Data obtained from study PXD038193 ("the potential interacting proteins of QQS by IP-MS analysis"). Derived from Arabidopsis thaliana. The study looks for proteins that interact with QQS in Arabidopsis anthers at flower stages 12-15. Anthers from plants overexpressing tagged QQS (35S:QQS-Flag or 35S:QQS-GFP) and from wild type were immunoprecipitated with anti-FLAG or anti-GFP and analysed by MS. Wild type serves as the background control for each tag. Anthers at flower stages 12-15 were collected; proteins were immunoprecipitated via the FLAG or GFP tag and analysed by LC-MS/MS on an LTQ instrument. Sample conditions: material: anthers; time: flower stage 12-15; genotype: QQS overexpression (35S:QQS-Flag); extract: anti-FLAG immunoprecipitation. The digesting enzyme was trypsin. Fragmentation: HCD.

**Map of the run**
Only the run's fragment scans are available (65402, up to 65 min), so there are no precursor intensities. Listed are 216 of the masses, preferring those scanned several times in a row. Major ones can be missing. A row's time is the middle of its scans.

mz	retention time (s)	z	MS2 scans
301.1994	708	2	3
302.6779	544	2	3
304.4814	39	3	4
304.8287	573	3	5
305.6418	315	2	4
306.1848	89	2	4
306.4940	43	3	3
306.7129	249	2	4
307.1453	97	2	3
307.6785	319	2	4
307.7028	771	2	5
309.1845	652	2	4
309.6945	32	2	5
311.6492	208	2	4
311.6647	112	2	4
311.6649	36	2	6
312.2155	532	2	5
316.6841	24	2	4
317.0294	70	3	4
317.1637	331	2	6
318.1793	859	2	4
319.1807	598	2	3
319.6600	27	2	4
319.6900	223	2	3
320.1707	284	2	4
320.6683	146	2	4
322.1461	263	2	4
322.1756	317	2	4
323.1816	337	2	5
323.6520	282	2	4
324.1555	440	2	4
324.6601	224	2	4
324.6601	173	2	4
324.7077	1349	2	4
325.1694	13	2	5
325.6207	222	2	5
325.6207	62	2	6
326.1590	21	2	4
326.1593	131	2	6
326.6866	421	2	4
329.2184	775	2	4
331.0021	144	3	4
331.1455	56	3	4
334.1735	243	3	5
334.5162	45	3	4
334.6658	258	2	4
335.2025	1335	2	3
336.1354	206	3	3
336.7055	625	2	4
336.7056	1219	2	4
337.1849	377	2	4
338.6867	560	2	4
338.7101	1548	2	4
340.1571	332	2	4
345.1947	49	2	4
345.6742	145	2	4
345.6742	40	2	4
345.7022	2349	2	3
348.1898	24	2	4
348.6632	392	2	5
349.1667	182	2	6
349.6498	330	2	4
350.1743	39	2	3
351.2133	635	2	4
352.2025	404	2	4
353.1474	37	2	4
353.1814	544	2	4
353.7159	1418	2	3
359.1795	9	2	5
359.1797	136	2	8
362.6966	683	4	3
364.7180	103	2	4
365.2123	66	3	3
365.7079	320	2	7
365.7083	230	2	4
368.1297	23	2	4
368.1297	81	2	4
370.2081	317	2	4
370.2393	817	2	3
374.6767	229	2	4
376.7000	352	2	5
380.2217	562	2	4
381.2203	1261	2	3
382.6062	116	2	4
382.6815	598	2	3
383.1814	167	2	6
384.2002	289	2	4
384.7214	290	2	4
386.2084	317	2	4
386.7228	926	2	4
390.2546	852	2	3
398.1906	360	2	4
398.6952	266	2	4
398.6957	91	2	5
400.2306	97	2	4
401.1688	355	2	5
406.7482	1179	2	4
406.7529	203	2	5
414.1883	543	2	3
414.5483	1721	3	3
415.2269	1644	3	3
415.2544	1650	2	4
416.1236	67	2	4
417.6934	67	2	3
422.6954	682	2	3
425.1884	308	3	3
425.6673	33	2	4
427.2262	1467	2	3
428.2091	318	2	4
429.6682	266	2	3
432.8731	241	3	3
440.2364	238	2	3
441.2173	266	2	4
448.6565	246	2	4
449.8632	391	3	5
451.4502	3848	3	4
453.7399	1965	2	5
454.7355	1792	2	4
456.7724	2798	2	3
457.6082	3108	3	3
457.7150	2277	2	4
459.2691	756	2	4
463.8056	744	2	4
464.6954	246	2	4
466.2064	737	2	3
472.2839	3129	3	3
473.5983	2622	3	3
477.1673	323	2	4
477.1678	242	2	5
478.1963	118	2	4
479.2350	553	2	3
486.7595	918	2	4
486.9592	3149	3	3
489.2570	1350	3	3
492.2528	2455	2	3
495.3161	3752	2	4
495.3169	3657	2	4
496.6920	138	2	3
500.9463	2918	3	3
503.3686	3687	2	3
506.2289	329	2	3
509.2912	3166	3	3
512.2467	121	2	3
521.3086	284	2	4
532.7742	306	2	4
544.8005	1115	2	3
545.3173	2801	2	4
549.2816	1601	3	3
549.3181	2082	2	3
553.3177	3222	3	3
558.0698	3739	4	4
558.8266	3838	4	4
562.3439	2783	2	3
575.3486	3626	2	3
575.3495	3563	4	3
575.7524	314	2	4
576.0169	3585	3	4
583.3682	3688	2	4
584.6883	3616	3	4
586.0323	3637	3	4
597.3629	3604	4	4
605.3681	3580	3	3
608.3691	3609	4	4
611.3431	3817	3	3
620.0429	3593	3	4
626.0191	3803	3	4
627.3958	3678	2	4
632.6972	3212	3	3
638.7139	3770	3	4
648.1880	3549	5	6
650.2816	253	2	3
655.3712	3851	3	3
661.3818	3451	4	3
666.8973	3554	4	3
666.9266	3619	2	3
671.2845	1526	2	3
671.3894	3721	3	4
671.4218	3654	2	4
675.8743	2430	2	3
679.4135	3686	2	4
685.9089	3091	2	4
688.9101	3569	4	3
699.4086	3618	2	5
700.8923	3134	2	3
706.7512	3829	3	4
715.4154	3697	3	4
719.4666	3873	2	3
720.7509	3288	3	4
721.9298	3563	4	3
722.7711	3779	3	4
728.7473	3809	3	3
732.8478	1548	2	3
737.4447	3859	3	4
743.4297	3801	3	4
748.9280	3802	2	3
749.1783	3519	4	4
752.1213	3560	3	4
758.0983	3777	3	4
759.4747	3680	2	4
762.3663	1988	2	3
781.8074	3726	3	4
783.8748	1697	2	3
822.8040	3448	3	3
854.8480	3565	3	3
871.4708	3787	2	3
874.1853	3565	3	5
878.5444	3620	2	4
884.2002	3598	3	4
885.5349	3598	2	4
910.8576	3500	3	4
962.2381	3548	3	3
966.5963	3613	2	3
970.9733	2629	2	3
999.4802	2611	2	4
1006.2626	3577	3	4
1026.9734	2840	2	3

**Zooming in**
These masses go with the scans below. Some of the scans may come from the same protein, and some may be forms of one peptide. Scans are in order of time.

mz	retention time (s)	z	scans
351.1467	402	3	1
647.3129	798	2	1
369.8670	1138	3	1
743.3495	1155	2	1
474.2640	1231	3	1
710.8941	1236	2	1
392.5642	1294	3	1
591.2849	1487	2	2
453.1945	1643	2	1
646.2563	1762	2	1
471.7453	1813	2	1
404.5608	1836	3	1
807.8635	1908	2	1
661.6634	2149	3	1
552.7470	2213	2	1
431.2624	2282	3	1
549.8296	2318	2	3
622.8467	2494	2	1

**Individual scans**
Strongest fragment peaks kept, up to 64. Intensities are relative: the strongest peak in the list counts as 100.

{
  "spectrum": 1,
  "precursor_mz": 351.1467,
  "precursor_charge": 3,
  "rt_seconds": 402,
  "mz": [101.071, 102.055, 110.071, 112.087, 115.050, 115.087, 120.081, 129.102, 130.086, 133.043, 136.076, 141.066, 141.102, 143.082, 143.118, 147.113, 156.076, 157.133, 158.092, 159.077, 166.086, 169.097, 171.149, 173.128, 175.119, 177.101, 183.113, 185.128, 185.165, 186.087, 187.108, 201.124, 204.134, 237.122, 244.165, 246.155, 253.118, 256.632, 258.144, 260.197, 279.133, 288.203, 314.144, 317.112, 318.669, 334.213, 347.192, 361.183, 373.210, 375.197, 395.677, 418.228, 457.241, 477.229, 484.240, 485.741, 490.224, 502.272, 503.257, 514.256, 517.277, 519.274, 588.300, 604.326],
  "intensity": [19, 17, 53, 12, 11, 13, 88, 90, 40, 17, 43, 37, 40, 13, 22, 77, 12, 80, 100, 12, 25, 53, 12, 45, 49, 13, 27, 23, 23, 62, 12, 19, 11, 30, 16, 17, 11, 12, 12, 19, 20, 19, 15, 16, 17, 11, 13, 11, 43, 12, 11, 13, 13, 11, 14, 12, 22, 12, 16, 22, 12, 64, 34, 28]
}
Candidate sequences:
1. C(cam)TYDHEAR | confident
Ions assigned: {"175.119": "y1", "246.155": "y2", "375.197": "y3", "256.632": "y4++", "314.144": "y5++", "395.677": "y6++", "158.092": "y1-NH3", "133.043": "a1", "102.055": "E immonium", "110.071": "H immonium", "112.087": "R-NH3 immonium", "136.076": "Y immonium"}

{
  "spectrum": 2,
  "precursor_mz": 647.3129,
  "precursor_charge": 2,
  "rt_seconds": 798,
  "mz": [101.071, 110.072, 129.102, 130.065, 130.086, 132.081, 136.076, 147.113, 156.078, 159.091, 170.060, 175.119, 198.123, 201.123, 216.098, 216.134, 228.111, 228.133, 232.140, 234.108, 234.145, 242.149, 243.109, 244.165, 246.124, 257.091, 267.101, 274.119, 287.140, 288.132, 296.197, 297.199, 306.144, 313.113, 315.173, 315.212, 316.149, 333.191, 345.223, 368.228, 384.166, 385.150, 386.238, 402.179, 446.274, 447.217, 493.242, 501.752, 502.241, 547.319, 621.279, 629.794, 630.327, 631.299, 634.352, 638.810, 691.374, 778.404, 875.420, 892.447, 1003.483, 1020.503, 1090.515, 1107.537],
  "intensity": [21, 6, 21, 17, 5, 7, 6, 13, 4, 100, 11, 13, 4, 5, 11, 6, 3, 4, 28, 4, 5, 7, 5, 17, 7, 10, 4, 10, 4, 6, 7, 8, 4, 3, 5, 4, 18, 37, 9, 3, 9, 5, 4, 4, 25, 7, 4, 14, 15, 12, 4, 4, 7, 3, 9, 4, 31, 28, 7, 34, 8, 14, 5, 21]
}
Candidate sequences:
1. WSQNSGSTTIGR | confident
Ions assigned: {"175.119": "y1", "232.140": "y2", "345.223": "y3", "446.274": "y4", "547.319": "y5", "634.352": "y6", "691.374": "y7", "778.404": "y8", "892.447": "y9", "1020.503": "y10", "1107.537": "y11", "274.119": "b2", "402.179": "b3", "875.420": "y9-NH3", "1003.483": "y10-NH3", "501.752": "y10-H2O++", "502.241": "y10-NH3++", "1090.515": "y11-NH3", "384.166": "b3-H2O", "385.150": "b3-NH3", "246.124": "a2", "216.098": "int(SQ)", "243.109": "int(QN)", "101.071": "Q immonium", "159.091": "W immonium"}

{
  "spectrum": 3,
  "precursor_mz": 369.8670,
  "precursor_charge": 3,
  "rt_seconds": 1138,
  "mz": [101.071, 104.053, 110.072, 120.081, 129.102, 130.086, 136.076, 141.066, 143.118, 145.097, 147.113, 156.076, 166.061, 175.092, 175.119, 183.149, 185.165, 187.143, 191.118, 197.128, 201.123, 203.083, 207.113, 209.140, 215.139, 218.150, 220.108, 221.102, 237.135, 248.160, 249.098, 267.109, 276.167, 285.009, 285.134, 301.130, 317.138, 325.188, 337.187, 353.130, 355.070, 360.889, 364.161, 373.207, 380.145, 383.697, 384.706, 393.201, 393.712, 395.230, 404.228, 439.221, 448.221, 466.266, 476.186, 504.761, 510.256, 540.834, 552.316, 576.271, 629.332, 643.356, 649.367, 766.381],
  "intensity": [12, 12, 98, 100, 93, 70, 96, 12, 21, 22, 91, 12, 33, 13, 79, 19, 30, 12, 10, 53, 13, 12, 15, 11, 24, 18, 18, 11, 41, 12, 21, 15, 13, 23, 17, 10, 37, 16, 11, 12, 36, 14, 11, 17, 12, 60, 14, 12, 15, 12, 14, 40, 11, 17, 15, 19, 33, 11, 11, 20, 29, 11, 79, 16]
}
Candidate sequences:
1. VLEHYTFAK | confident
Ions assigned: {"147.113": "y1", "218.150": "y2", "466.266": "y4", "629.332": "y5", "766.381": "y6", "383.697": "y6++", "448.221": "y7++", "504.761": "y8++", "129.102": "y1-H2O", "130.086": "y1-NH3", "201.123": "y2-NH3", "185.165": "a2", "249.098": "int(EH-H2O)", "267.109": "int(EH)", "301.130": "int(HY)", "110.072": "H immonium", "120.081": "F immonium", "136.076": "Y immonium"}

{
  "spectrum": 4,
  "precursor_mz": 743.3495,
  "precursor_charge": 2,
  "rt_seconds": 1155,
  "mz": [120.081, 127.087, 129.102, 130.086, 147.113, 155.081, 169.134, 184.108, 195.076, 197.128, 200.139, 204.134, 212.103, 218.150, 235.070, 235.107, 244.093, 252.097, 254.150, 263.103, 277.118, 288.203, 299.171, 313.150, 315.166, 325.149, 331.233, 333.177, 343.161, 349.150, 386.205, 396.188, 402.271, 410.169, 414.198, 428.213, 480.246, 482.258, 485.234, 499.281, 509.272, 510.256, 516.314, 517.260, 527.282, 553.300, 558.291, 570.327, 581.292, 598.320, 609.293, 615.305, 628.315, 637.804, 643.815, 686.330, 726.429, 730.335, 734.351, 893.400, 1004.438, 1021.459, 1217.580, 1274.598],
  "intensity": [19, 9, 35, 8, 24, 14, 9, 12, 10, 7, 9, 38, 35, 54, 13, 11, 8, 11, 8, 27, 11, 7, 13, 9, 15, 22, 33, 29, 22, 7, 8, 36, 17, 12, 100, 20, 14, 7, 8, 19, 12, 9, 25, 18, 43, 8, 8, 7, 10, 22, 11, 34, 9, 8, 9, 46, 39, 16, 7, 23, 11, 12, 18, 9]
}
Candidate sequences:
1. NPGPVQYDGPGADAK | confident
Ions assigned: {"147.113": "y1", "218.150": "y2", "333.177": "y3", "558.291": "y6", "615.305": "y7", "730.335": "y8", "893.400": "y9", "1021.459": "y10", "1217.580": "y12", "609.293": "y12++", "1274.598": "y13", "637.804": "y13++", "686.330": "y14++", "212.103": "b2", "129.102": "y1-H2O", "130.086": "y1-NH3", "200.139": "y2-H2O", "315.166": "y3-H2O", "386.205": "y4-H2O", "1004.438": "y10-NH3", "195.076": "b2-NH3", "252.097": "b3-NH3", "349.150": "b4-NH3", "184.108": "a2", "734.351": "parent-H2O++", "244.093": "int(GAD)", "254.150": "int(GPV)"}

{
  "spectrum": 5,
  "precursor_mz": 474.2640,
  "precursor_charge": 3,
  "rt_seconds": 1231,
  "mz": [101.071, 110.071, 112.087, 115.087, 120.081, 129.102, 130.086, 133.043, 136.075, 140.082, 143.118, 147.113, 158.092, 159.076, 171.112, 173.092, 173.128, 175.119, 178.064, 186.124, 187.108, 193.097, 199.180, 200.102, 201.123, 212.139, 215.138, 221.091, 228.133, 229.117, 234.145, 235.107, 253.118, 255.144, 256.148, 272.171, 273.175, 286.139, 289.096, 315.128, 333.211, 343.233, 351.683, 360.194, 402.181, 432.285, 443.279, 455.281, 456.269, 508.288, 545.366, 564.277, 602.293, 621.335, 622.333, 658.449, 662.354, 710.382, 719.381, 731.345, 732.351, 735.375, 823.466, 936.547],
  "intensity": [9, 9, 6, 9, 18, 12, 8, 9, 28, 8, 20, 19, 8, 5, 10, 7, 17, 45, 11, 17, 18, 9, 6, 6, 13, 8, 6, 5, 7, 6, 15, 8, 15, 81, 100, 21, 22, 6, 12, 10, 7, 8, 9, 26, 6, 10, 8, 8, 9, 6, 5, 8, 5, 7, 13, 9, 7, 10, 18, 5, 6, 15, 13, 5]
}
Candidate sequences:
1. VADAQIITEHPVK | fairly confident
Ions assigned: {"147.113": "y1", "343.233": "y3", "710.382": "y6", "823.466": "y7", "936.547": "y8", "171.112": "b2", "286.139": "b3", "129.102": "y1-H2O", "130.086": "y1-NH3", "143.118": "a2", "101.071": "Q immonium", "110.071": "H immonium"}

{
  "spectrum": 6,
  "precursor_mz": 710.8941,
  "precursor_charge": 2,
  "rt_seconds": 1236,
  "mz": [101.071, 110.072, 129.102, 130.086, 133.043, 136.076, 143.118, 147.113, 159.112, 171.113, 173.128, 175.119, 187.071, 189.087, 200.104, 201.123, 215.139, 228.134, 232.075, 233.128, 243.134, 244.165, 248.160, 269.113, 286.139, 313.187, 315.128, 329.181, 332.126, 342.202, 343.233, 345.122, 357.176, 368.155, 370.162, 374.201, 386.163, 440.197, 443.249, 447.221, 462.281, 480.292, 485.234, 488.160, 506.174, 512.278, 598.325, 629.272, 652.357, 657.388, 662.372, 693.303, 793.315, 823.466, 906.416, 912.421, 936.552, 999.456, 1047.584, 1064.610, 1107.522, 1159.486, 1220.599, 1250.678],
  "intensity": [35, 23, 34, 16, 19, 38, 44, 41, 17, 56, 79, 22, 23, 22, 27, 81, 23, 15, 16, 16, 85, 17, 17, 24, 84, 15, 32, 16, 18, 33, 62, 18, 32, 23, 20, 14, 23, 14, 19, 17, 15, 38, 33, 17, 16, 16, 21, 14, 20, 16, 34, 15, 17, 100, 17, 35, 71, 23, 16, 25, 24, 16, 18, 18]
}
Same neutral mass as scan 5, in a different charge state and at about the same time. Recurring here: that scan's b2, b3, y1, y3, y7 and y8.
Candidate sequences:
1. VADAQIITEHPVK | confident
Ions assigned: {"147.113": "y1", "343.233": "y3", "480.292": "y4", "823.466": "y7", "936.552": "y8", "1064.610": "y9", "1250.678": "y11", "171.113": "b2", "286.139": "b3", "357.176": "b4", "485.234": "b5", "598.325": "b6", "129.102": "y1-H2O", "130.086": "y1-NH3", "462.281": "y4-H2O", "1047.584": "y9-NH3", "652.357": "y12-H2O++", "143.118": "a2", "329.181": "a4", "313.187": "int(AQI)", "315.128": "int(DAQ)", "368.155": "int(TEH)", "386.163": "int(ADAQ)", "101.071": "Q immonium", "110.072": "H immonium"}

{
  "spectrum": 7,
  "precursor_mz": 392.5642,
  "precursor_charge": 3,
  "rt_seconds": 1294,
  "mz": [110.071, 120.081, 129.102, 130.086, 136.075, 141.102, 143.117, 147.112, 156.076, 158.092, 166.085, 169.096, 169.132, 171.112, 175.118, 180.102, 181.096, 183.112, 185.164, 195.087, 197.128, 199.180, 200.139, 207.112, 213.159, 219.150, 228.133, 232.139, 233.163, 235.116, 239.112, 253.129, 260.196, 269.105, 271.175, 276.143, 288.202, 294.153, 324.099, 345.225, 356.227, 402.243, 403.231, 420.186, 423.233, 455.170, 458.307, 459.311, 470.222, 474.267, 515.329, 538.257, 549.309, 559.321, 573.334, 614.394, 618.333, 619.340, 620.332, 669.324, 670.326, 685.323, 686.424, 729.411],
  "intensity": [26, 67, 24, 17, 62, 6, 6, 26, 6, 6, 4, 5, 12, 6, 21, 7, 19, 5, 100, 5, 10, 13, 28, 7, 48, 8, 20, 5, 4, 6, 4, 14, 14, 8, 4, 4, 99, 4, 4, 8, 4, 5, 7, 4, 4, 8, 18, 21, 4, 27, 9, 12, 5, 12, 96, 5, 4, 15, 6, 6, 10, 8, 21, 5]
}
Candidate sequences:
1. PVIHPASVDLK | tentative
Ions assigned: {"147.112": "y1", "260.196": "y2", "729.411": "y7", "197.128": "b2", "129.102": "y1-H2O", "130.086": "y1-NH3", "169.132": "a2", "110.071": "H immonium"}

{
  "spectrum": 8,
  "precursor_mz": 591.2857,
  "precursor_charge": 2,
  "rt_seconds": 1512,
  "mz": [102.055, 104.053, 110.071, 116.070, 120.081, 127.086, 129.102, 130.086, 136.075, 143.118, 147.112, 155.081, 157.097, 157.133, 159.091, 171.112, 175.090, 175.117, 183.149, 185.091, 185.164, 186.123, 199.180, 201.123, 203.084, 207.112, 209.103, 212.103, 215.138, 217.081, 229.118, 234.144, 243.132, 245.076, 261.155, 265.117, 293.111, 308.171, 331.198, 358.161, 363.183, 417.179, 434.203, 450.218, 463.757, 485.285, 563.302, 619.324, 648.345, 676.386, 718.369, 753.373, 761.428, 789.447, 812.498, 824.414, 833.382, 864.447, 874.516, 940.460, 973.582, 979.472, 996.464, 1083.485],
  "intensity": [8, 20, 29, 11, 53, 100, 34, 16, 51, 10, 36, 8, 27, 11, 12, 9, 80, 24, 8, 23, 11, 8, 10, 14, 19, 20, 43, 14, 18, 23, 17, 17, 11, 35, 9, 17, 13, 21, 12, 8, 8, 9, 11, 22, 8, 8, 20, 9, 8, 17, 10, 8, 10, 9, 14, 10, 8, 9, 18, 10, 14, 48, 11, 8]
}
Candidate sequences:
1. DELASELYNK | fairly confident
Ions assigned: {"147.112": "y1", "261.155": "y2", "753.373": "y6", "824.414": "y7", "245.076": "b2", "358.161": "b3", "129.102": "y1-H2O", "130.086": "y1-NH3", "217.081": "a2", "102.055": "E immonium", "136.075": "Y immonium"}
Another precursor seems to contribute: AMNGMLLSESK [z=2] - b2 203.084, y2 234.144, y3 363.183, y4 450.218, y5 563.302, y6 676.386, y8 864.447

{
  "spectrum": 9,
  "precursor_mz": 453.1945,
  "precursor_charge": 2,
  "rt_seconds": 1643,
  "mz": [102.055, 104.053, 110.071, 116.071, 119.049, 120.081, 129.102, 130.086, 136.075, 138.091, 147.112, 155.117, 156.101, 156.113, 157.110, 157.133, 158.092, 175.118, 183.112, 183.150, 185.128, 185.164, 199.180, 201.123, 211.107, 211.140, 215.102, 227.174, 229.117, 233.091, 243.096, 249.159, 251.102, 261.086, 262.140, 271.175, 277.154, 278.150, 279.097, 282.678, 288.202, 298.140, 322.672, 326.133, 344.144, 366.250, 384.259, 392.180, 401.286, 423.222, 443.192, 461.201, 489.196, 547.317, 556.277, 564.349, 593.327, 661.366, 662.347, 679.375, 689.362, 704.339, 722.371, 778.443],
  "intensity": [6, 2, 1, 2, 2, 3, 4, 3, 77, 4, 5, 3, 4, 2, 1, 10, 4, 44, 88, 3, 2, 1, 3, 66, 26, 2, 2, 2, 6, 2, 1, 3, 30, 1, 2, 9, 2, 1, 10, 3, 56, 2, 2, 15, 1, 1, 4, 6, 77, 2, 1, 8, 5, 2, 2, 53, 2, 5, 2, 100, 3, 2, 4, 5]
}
Candidate sequences: none found

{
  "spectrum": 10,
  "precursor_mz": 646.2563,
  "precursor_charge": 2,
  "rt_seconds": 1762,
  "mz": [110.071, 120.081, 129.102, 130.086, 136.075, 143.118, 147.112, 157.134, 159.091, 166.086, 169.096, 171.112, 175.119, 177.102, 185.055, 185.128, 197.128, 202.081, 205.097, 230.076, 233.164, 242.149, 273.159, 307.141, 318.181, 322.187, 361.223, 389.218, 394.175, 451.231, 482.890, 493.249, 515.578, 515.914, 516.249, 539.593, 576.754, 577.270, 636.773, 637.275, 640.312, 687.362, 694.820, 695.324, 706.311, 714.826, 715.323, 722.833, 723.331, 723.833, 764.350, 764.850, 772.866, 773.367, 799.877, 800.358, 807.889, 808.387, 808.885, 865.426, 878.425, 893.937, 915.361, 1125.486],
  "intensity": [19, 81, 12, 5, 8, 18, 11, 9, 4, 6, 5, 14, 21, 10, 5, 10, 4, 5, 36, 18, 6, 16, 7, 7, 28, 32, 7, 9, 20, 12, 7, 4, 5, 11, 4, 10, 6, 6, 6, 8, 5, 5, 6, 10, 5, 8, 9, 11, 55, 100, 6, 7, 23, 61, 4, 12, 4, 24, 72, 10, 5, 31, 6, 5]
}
Candidate sequences:
1. DNFDC(cam)FVSC(cam)K | confident
Ions assigned: {"147.112": "y1", "307.141": "y2", "394.175": "y3", "493.249": "y4", "640.312": "y5", "915.361": "y7", "230.076": "b2", "129.102": "y1-H2O", "130.086": "y1-NH3", "202.081": "a2", "120.081": "F immonium"}

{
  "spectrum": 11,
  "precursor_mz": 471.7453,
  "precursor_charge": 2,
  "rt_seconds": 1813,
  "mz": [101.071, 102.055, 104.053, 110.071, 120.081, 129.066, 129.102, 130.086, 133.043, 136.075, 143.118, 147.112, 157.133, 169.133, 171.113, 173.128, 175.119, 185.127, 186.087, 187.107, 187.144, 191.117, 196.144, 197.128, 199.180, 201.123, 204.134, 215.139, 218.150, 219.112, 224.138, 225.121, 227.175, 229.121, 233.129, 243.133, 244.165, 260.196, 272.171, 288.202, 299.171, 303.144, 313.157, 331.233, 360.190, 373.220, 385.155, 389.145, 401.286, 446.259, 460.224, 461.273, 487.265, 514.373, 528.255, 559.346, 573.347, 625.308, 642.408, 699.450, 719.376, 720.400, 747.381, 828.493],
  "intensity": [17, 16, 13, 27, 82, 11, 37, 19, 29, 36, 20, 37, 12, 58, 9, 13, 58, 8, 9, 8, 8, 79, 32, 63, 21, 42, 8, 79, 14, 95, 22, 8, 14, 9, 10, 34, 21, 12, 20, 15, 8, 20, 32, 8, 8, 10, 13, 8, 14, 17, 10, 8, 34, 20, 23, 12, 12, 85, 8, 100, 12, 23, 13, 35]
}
Candidate sequences:
1. AFVPPQHF | fairly confident
Ions assigned: {"303.144": "y2", "528.255": "y4", "625.308": "y5", "313.157": "y5++", "219.112": "b2", "191.117": "a2", "101.071": "Q immonium", "110.071": "H immonium", "120.081": "F immonium"}

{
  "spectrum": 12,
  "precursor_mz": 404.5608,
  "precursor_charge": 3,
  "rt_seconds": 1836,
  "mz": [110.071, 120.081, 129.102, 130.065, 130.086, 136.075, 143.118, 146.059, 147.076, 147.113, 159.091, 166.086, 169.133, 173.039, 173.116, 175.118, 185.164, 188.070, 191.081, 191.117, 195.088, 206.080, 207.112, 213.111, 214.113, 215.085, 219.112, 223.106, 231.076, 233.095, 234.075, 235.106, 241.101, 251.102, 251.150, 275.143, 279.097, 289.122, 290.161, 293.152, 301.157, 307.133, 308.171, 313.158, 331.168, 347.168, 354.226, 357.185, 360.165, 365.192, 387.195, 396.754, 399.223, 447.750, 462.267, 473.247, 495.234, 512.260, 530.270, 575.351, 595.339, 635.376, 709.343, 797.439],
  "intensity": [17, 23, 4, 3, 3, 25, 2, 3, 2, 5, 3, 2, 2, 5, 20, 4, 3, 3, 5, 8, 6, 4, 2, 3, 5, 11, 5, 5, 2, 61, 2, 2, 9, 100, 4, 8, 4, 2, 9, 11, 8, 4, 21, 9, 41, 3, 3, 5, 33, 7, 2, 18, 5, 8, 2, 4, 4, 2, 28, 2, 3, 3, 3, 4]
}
Compared with scan 11, this peptide measures about 269.18 Da heavier. The peaks in common include that scan's b2. Moved by the same mass, divided by the ion's charge: scan 11's y4 to 797.439 (y6 here), y5++ to 447.750 (y7++ here).
Candidate sequences:
1. AFVPPQHFIR | fairly confident
Ions assigned: {"175.118": "y1", "797.439": "y6", "399.223": "y6++", "447.750": "y7++", "219.112": "b2", "191.117": "a2", "110.071": "H immonium", "120.081": "F immonium"}

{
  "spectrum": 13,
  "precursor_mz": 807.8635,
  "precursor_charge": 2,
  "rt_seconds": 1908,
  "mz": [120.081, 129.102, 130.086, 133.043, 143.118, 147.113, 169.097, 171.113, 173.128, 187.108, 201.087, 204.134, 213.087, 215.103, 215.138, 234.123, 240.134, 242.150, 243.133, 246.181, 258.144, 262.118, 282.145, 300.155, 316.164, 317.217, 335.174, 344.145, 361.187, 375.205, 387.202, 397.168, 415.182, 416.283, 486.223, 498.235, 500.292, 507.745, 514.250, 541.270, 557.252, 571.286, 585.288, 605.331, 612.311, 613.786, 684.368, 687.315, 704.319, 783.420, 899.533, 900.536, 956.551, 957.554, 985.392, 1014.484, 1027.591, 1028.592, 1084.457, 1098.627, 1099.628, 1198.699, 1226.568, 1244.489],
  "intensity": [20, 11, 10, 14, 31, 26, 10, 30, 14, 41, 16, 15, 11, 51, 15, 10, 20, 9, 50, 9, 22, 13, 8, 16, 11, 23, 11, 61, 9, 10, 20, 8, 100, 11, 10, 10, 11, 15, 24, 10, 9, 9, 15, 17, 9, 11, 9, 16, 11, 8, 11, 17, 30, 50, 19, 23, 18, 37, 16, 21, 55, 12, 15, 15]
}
Candidate sequences:
1. AVSLC(cam)VEDQDYMGK | confident
Ions assigned: {"147.113": "y1", "204.134": "y2", "335.174": "y3", "498.235": "y4", "985.392": "y8", "1084.457": "y9", "1244.489": "y10", "171.113": "b2", "258.144": "b3", "129.102": "y1-H2O", "130.086": "y1-NH3", "187.108": "y2-NH3", "240.134": "b3-H2O", "612.311": "b6-H2O", "143.118": "a2", "133.043": "C(cam) immonium"}
Another precursor seems to contribute: DVEAVAAGGGVQAAVAVK [z=2] - b2 215.103, y2 246.181, y3 317.217, b3 344.145, b4 415.182, y4 416.283, b5 514.250, b6 585.288, y10 899.533, y11 956.551, y12 1027.591, y13 1098.627

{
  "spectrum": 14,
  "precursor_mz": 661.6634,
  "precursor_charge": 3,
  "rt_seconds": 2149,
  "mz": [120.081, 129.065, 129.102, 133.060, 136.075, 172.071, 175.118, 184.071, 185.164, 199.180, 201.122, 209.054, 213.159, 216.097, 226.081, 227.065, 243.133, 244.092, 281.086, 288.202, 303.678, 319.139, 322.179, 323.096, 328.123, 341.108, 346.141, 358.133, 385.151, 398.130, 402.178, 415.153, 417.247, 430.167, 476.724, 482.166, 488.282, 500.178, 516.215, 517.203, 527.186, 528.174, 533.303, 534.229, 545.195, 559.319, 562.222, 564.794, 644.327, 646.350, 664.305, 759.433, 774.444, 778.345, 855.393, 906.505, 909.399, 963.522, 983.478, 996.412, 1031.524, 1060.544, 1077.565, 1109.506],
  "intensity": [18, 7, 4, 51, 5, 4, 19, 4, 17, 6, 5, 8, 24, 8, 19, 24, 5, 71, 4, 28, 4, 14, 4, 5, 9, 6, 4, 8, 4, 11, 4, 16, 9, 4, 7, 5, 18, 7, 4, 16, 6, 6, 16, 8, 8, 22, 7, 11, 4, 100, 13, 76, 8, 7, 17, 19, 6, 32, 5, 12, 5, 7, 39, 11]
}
Candidate sequences:
1. SQYHPELPPC(cam)LQGTTVR | fairly confident
Ions assigned: {"175.118": "y1", "533.303": "y5", "774.444": "y7", "1031.524": "y9", "564.794": "y10++", "216.097": "b2", "516.215": "b4", "855.393": "b7", "476.724": "b8++", "644.327": "y6-NH3", "322.179": "y6-H2O++", "136.075": "Y immonium"}
Another precursor seems to contribute: DQNGFISAAELR [z=2] - b2 244.092, y2 288.202, b3 358.133, b4 415.153, y3 417.247, y4 488.282, y5 559.319, b5 562.222, y6 646.350, y7 759.433, y8 906.505, y9 963.522, y10 1077.565

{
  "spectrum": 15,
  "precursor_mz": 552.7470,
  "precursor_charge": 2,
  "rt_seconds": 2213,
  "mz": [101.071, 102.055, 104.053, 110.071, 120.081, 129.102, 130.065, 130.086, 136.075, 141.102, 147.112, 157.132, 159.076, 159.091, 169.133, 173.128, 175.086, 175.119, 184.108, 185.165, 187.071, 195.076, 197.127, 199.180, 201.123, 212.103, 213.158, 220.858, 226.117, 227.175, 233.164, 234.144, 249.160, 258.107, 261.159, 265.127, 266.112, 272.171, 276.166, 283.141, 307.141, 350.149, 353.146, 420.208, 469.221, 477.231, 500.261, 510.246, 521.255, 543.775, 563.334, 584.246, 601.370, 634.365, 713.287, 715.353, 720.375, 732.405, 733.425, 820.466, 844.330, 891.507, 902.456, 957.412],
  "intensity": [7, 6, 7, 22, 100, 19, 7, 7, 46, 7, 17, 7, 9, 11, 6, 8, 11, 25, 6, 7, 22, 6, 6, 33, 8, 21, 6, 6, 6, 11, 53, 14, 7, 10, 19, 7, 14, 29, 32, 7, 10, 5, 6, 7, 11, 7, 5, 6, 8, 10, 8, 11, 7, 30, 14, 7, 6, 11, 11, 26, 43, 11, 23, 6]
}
Candidate sequences:
1. FLMEDMYR | confident
Ions assigned: {"175.119": "y1", "469.221": "y3", "584.246": "y4", "713.287": "y5", "844.330": "y6", "957.412": "y7", "261.159": "b2", "233.164": "a2", "102.055": "E immonium", "104.053": "M immonium", "120.081": "F immonium", "136.075": "Y immonium"}

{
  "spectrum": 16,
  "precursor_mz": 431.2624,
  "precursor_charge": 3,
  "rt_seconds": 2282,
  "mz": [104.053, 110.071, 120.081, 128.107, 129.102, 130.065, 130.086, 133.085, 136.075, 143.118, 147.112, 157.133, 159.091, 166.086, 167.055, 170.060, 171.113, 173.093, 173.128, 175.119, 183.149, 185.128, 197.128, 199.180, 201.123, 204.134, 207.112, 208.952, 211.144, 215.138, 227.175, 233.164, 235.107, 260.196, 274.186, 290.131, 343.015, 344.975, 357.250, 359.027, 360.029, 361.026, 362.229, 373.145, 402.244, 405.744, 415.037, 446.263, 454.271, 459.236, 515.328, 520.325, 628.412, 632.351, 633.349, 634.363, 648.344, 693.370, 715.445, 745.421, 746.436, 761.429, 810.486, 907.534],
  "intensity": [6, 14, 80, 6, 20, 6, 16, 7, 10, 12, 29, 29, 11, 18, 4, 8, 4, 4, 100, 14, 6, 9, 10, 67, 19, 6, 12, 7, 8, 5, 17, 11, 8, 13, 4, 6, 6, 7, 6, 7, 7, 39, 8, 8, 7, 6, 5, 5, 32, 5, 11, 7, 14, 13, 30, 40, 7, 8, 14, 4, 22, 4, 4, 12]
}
Candidate sequences:
1. SIALPSHVNILK | leaning
2. SIALPSHVNLLK | doubtful
The I/L forms fit the peaks equally well.
Ions assigned (best match): {"147.112": "y1", "260.196": "y2", "362.229": "y6++", "810.486": "y7", "405.744": "y7++", "907.534": "y8", "454.271": "y8++", "201.123": "b2", "129.102": "y1-H2O", "130.086": "y1-NH3", "173.128": "a2", "648.344": "int(PSHVNI)", "110.071": "H immonium"}

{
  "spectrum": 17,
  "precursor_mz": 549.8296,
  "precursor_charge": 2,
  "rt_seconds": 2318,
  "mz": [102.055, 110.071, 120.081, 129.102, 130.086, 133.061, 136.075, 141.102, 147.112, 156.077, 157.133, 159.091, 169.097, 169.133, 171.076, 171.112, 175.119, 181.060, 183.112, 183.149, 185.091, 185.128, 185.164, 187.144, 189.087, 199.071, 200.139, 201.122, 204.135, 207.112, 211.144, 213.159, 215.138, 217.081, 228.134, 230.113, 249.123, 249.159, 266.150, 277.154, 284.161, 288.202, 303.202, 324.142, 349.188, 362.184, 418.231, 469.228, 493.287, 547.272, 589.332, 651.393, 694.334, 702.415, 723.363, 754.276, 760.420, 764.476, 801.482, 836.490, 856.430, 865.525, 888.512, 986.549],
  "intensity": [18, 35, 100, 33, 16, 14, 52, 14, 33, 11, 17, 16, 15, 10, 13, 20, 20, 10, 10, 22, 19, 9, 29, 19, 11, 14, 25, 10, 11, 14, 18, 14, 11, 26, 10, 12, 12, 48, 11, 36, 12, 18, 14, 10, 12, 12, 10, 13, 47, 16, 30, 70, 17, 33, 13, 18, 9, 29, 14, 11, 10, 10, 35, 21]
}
Candidate sequences:
1. LPSVLSGLQGK | confident
Ions assigned: {"147.112": "y1", "204.135": "y2", "589.332": "y6", "702.415": "y7", "801.482": "y8", "888.512": "y9", "493.287": "y10++", "211.144": "b2", "129.102": "y1-H2O", "130.086": "y1-NH3", "183.149": "a2"}

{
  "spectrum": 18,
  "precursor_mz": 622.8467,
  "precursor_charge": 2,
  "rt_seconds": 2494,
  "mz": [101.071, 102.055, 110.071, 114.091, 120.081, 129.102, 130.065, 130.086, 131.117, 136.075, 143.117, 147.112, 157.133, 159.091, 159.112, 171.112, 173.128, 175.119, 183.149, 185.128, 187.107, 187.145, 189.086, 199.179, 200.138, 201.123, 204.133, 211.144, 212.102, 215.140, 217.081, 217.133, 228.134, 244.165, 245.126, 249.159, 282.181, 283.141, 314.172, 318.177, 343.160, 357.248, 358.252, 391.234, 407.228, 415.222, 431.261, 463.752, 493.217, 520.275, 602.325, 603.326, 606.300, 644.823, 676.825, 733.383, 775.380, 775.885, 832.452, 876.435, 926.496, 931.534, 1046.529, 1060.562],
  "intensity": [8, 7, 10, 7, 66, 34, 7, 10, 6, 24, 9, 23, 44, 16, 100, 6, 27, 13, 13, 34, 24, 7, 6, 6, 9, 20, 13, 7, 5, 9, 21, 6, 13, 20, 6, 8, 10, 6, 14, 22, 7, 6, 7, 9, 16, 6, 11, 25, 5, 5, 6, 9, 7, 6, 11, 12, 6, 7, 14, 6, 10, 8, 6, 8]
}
Candidate sequences:
1. ALEVVDQVFPK | confident
Ions assigned: {"147.112": "y1", "244.165": "y2", "391.234": "y3", "733.383": "y6", "832.452": "y7", "931.534": "y8", "1060.562": "y9", "185.128": "b2", "314.172": "b3", "129.102": "y1-H2O", "130.086": "y1-NH3", "157.133": "a2", "343.160": "int(VDQ)", "101.071": "Q immonium", "102.055": "E immonium", "120.081": "F immonium"}

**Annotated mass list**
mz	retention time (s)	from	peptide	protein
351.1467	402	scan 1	C(cam)TYDHEAR	SEC5A
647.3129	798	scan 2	WSQNSGSTTIGR	PFP-ALPHA2
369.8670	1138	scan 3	VLEHYTFAK	SEC5A (or a close relative)
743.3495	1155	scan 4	NPGPVQYDGPGADAK	PFP-ALPHA2
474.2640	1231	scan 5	VADAQIITEHPVK	PFP-ALPHA2
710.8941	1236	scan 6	VADAQIITEHPVK	PFP-ALPHA2
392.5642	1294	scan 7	PVIHPASVDLK (only a guess)	PFP-ALPHA2, if the peptide is right
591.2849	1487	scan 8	DELASELYNK	SEC5A (or a close relative)
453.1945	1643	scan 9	unlabelled	-
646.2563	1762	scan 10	DNFDC(cam)FVSC(cam)K	SEC5A (or a close relative)
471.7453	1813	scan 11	AFVPPQHF	DRP2A (or a close relative)
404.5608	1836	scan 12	AFVPPQHFIR	DRP2A (or a close relative)
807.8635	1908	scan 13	AVSLC(cam)VEDQDYMGK	PFP-ALPHA2
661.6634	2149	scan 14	SQYHPELPPC(cam)LQGTTVR	PFP-ALPHA2
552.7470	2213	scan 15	FLMEDMYR	PFP-ALPHA2
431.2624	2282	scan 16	SIALPSHVNILK (I or L uncertain)	SEC5A (or a close relative)
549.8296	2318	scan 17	LPSVLSGLQGK	DRP2A
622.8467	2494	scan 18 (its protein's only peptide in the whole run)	ALEVVDQVFPK	CPRD49 (rests on one peptide)

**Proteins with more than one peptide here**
- Scans 1, 3, 8, 10 and 16: 5 peptides of Exocyst complex component SEC5A (SEC5A, Q8S3U9). These scans cover residues 274-283, 377-388, 454-461, 804-813 and 845-853 of its 1090 residues. 4 of the peptides could also come from a close relative.
- Scans 2, 4, 5, 6, 13, 14 and 15: 6 peptides of Pyrophosphate--fructose 6-phosphate 1-phosphotransferase subunit alpha 2 (PFP-ALPHA2, Q9C9K3). These scans cover residues 19-35, 75-87, 493-504 and 529-565 of its 617 residues. Scan 7 may belong here too.
- Scans 11, 12 and 17: 3 peptides of Dynamin-2A (DRP2A, Q9SE83). These scans cover residues 302-312 and 488-497 of its 914 residues. 2 of the peptides could also come from a close relative.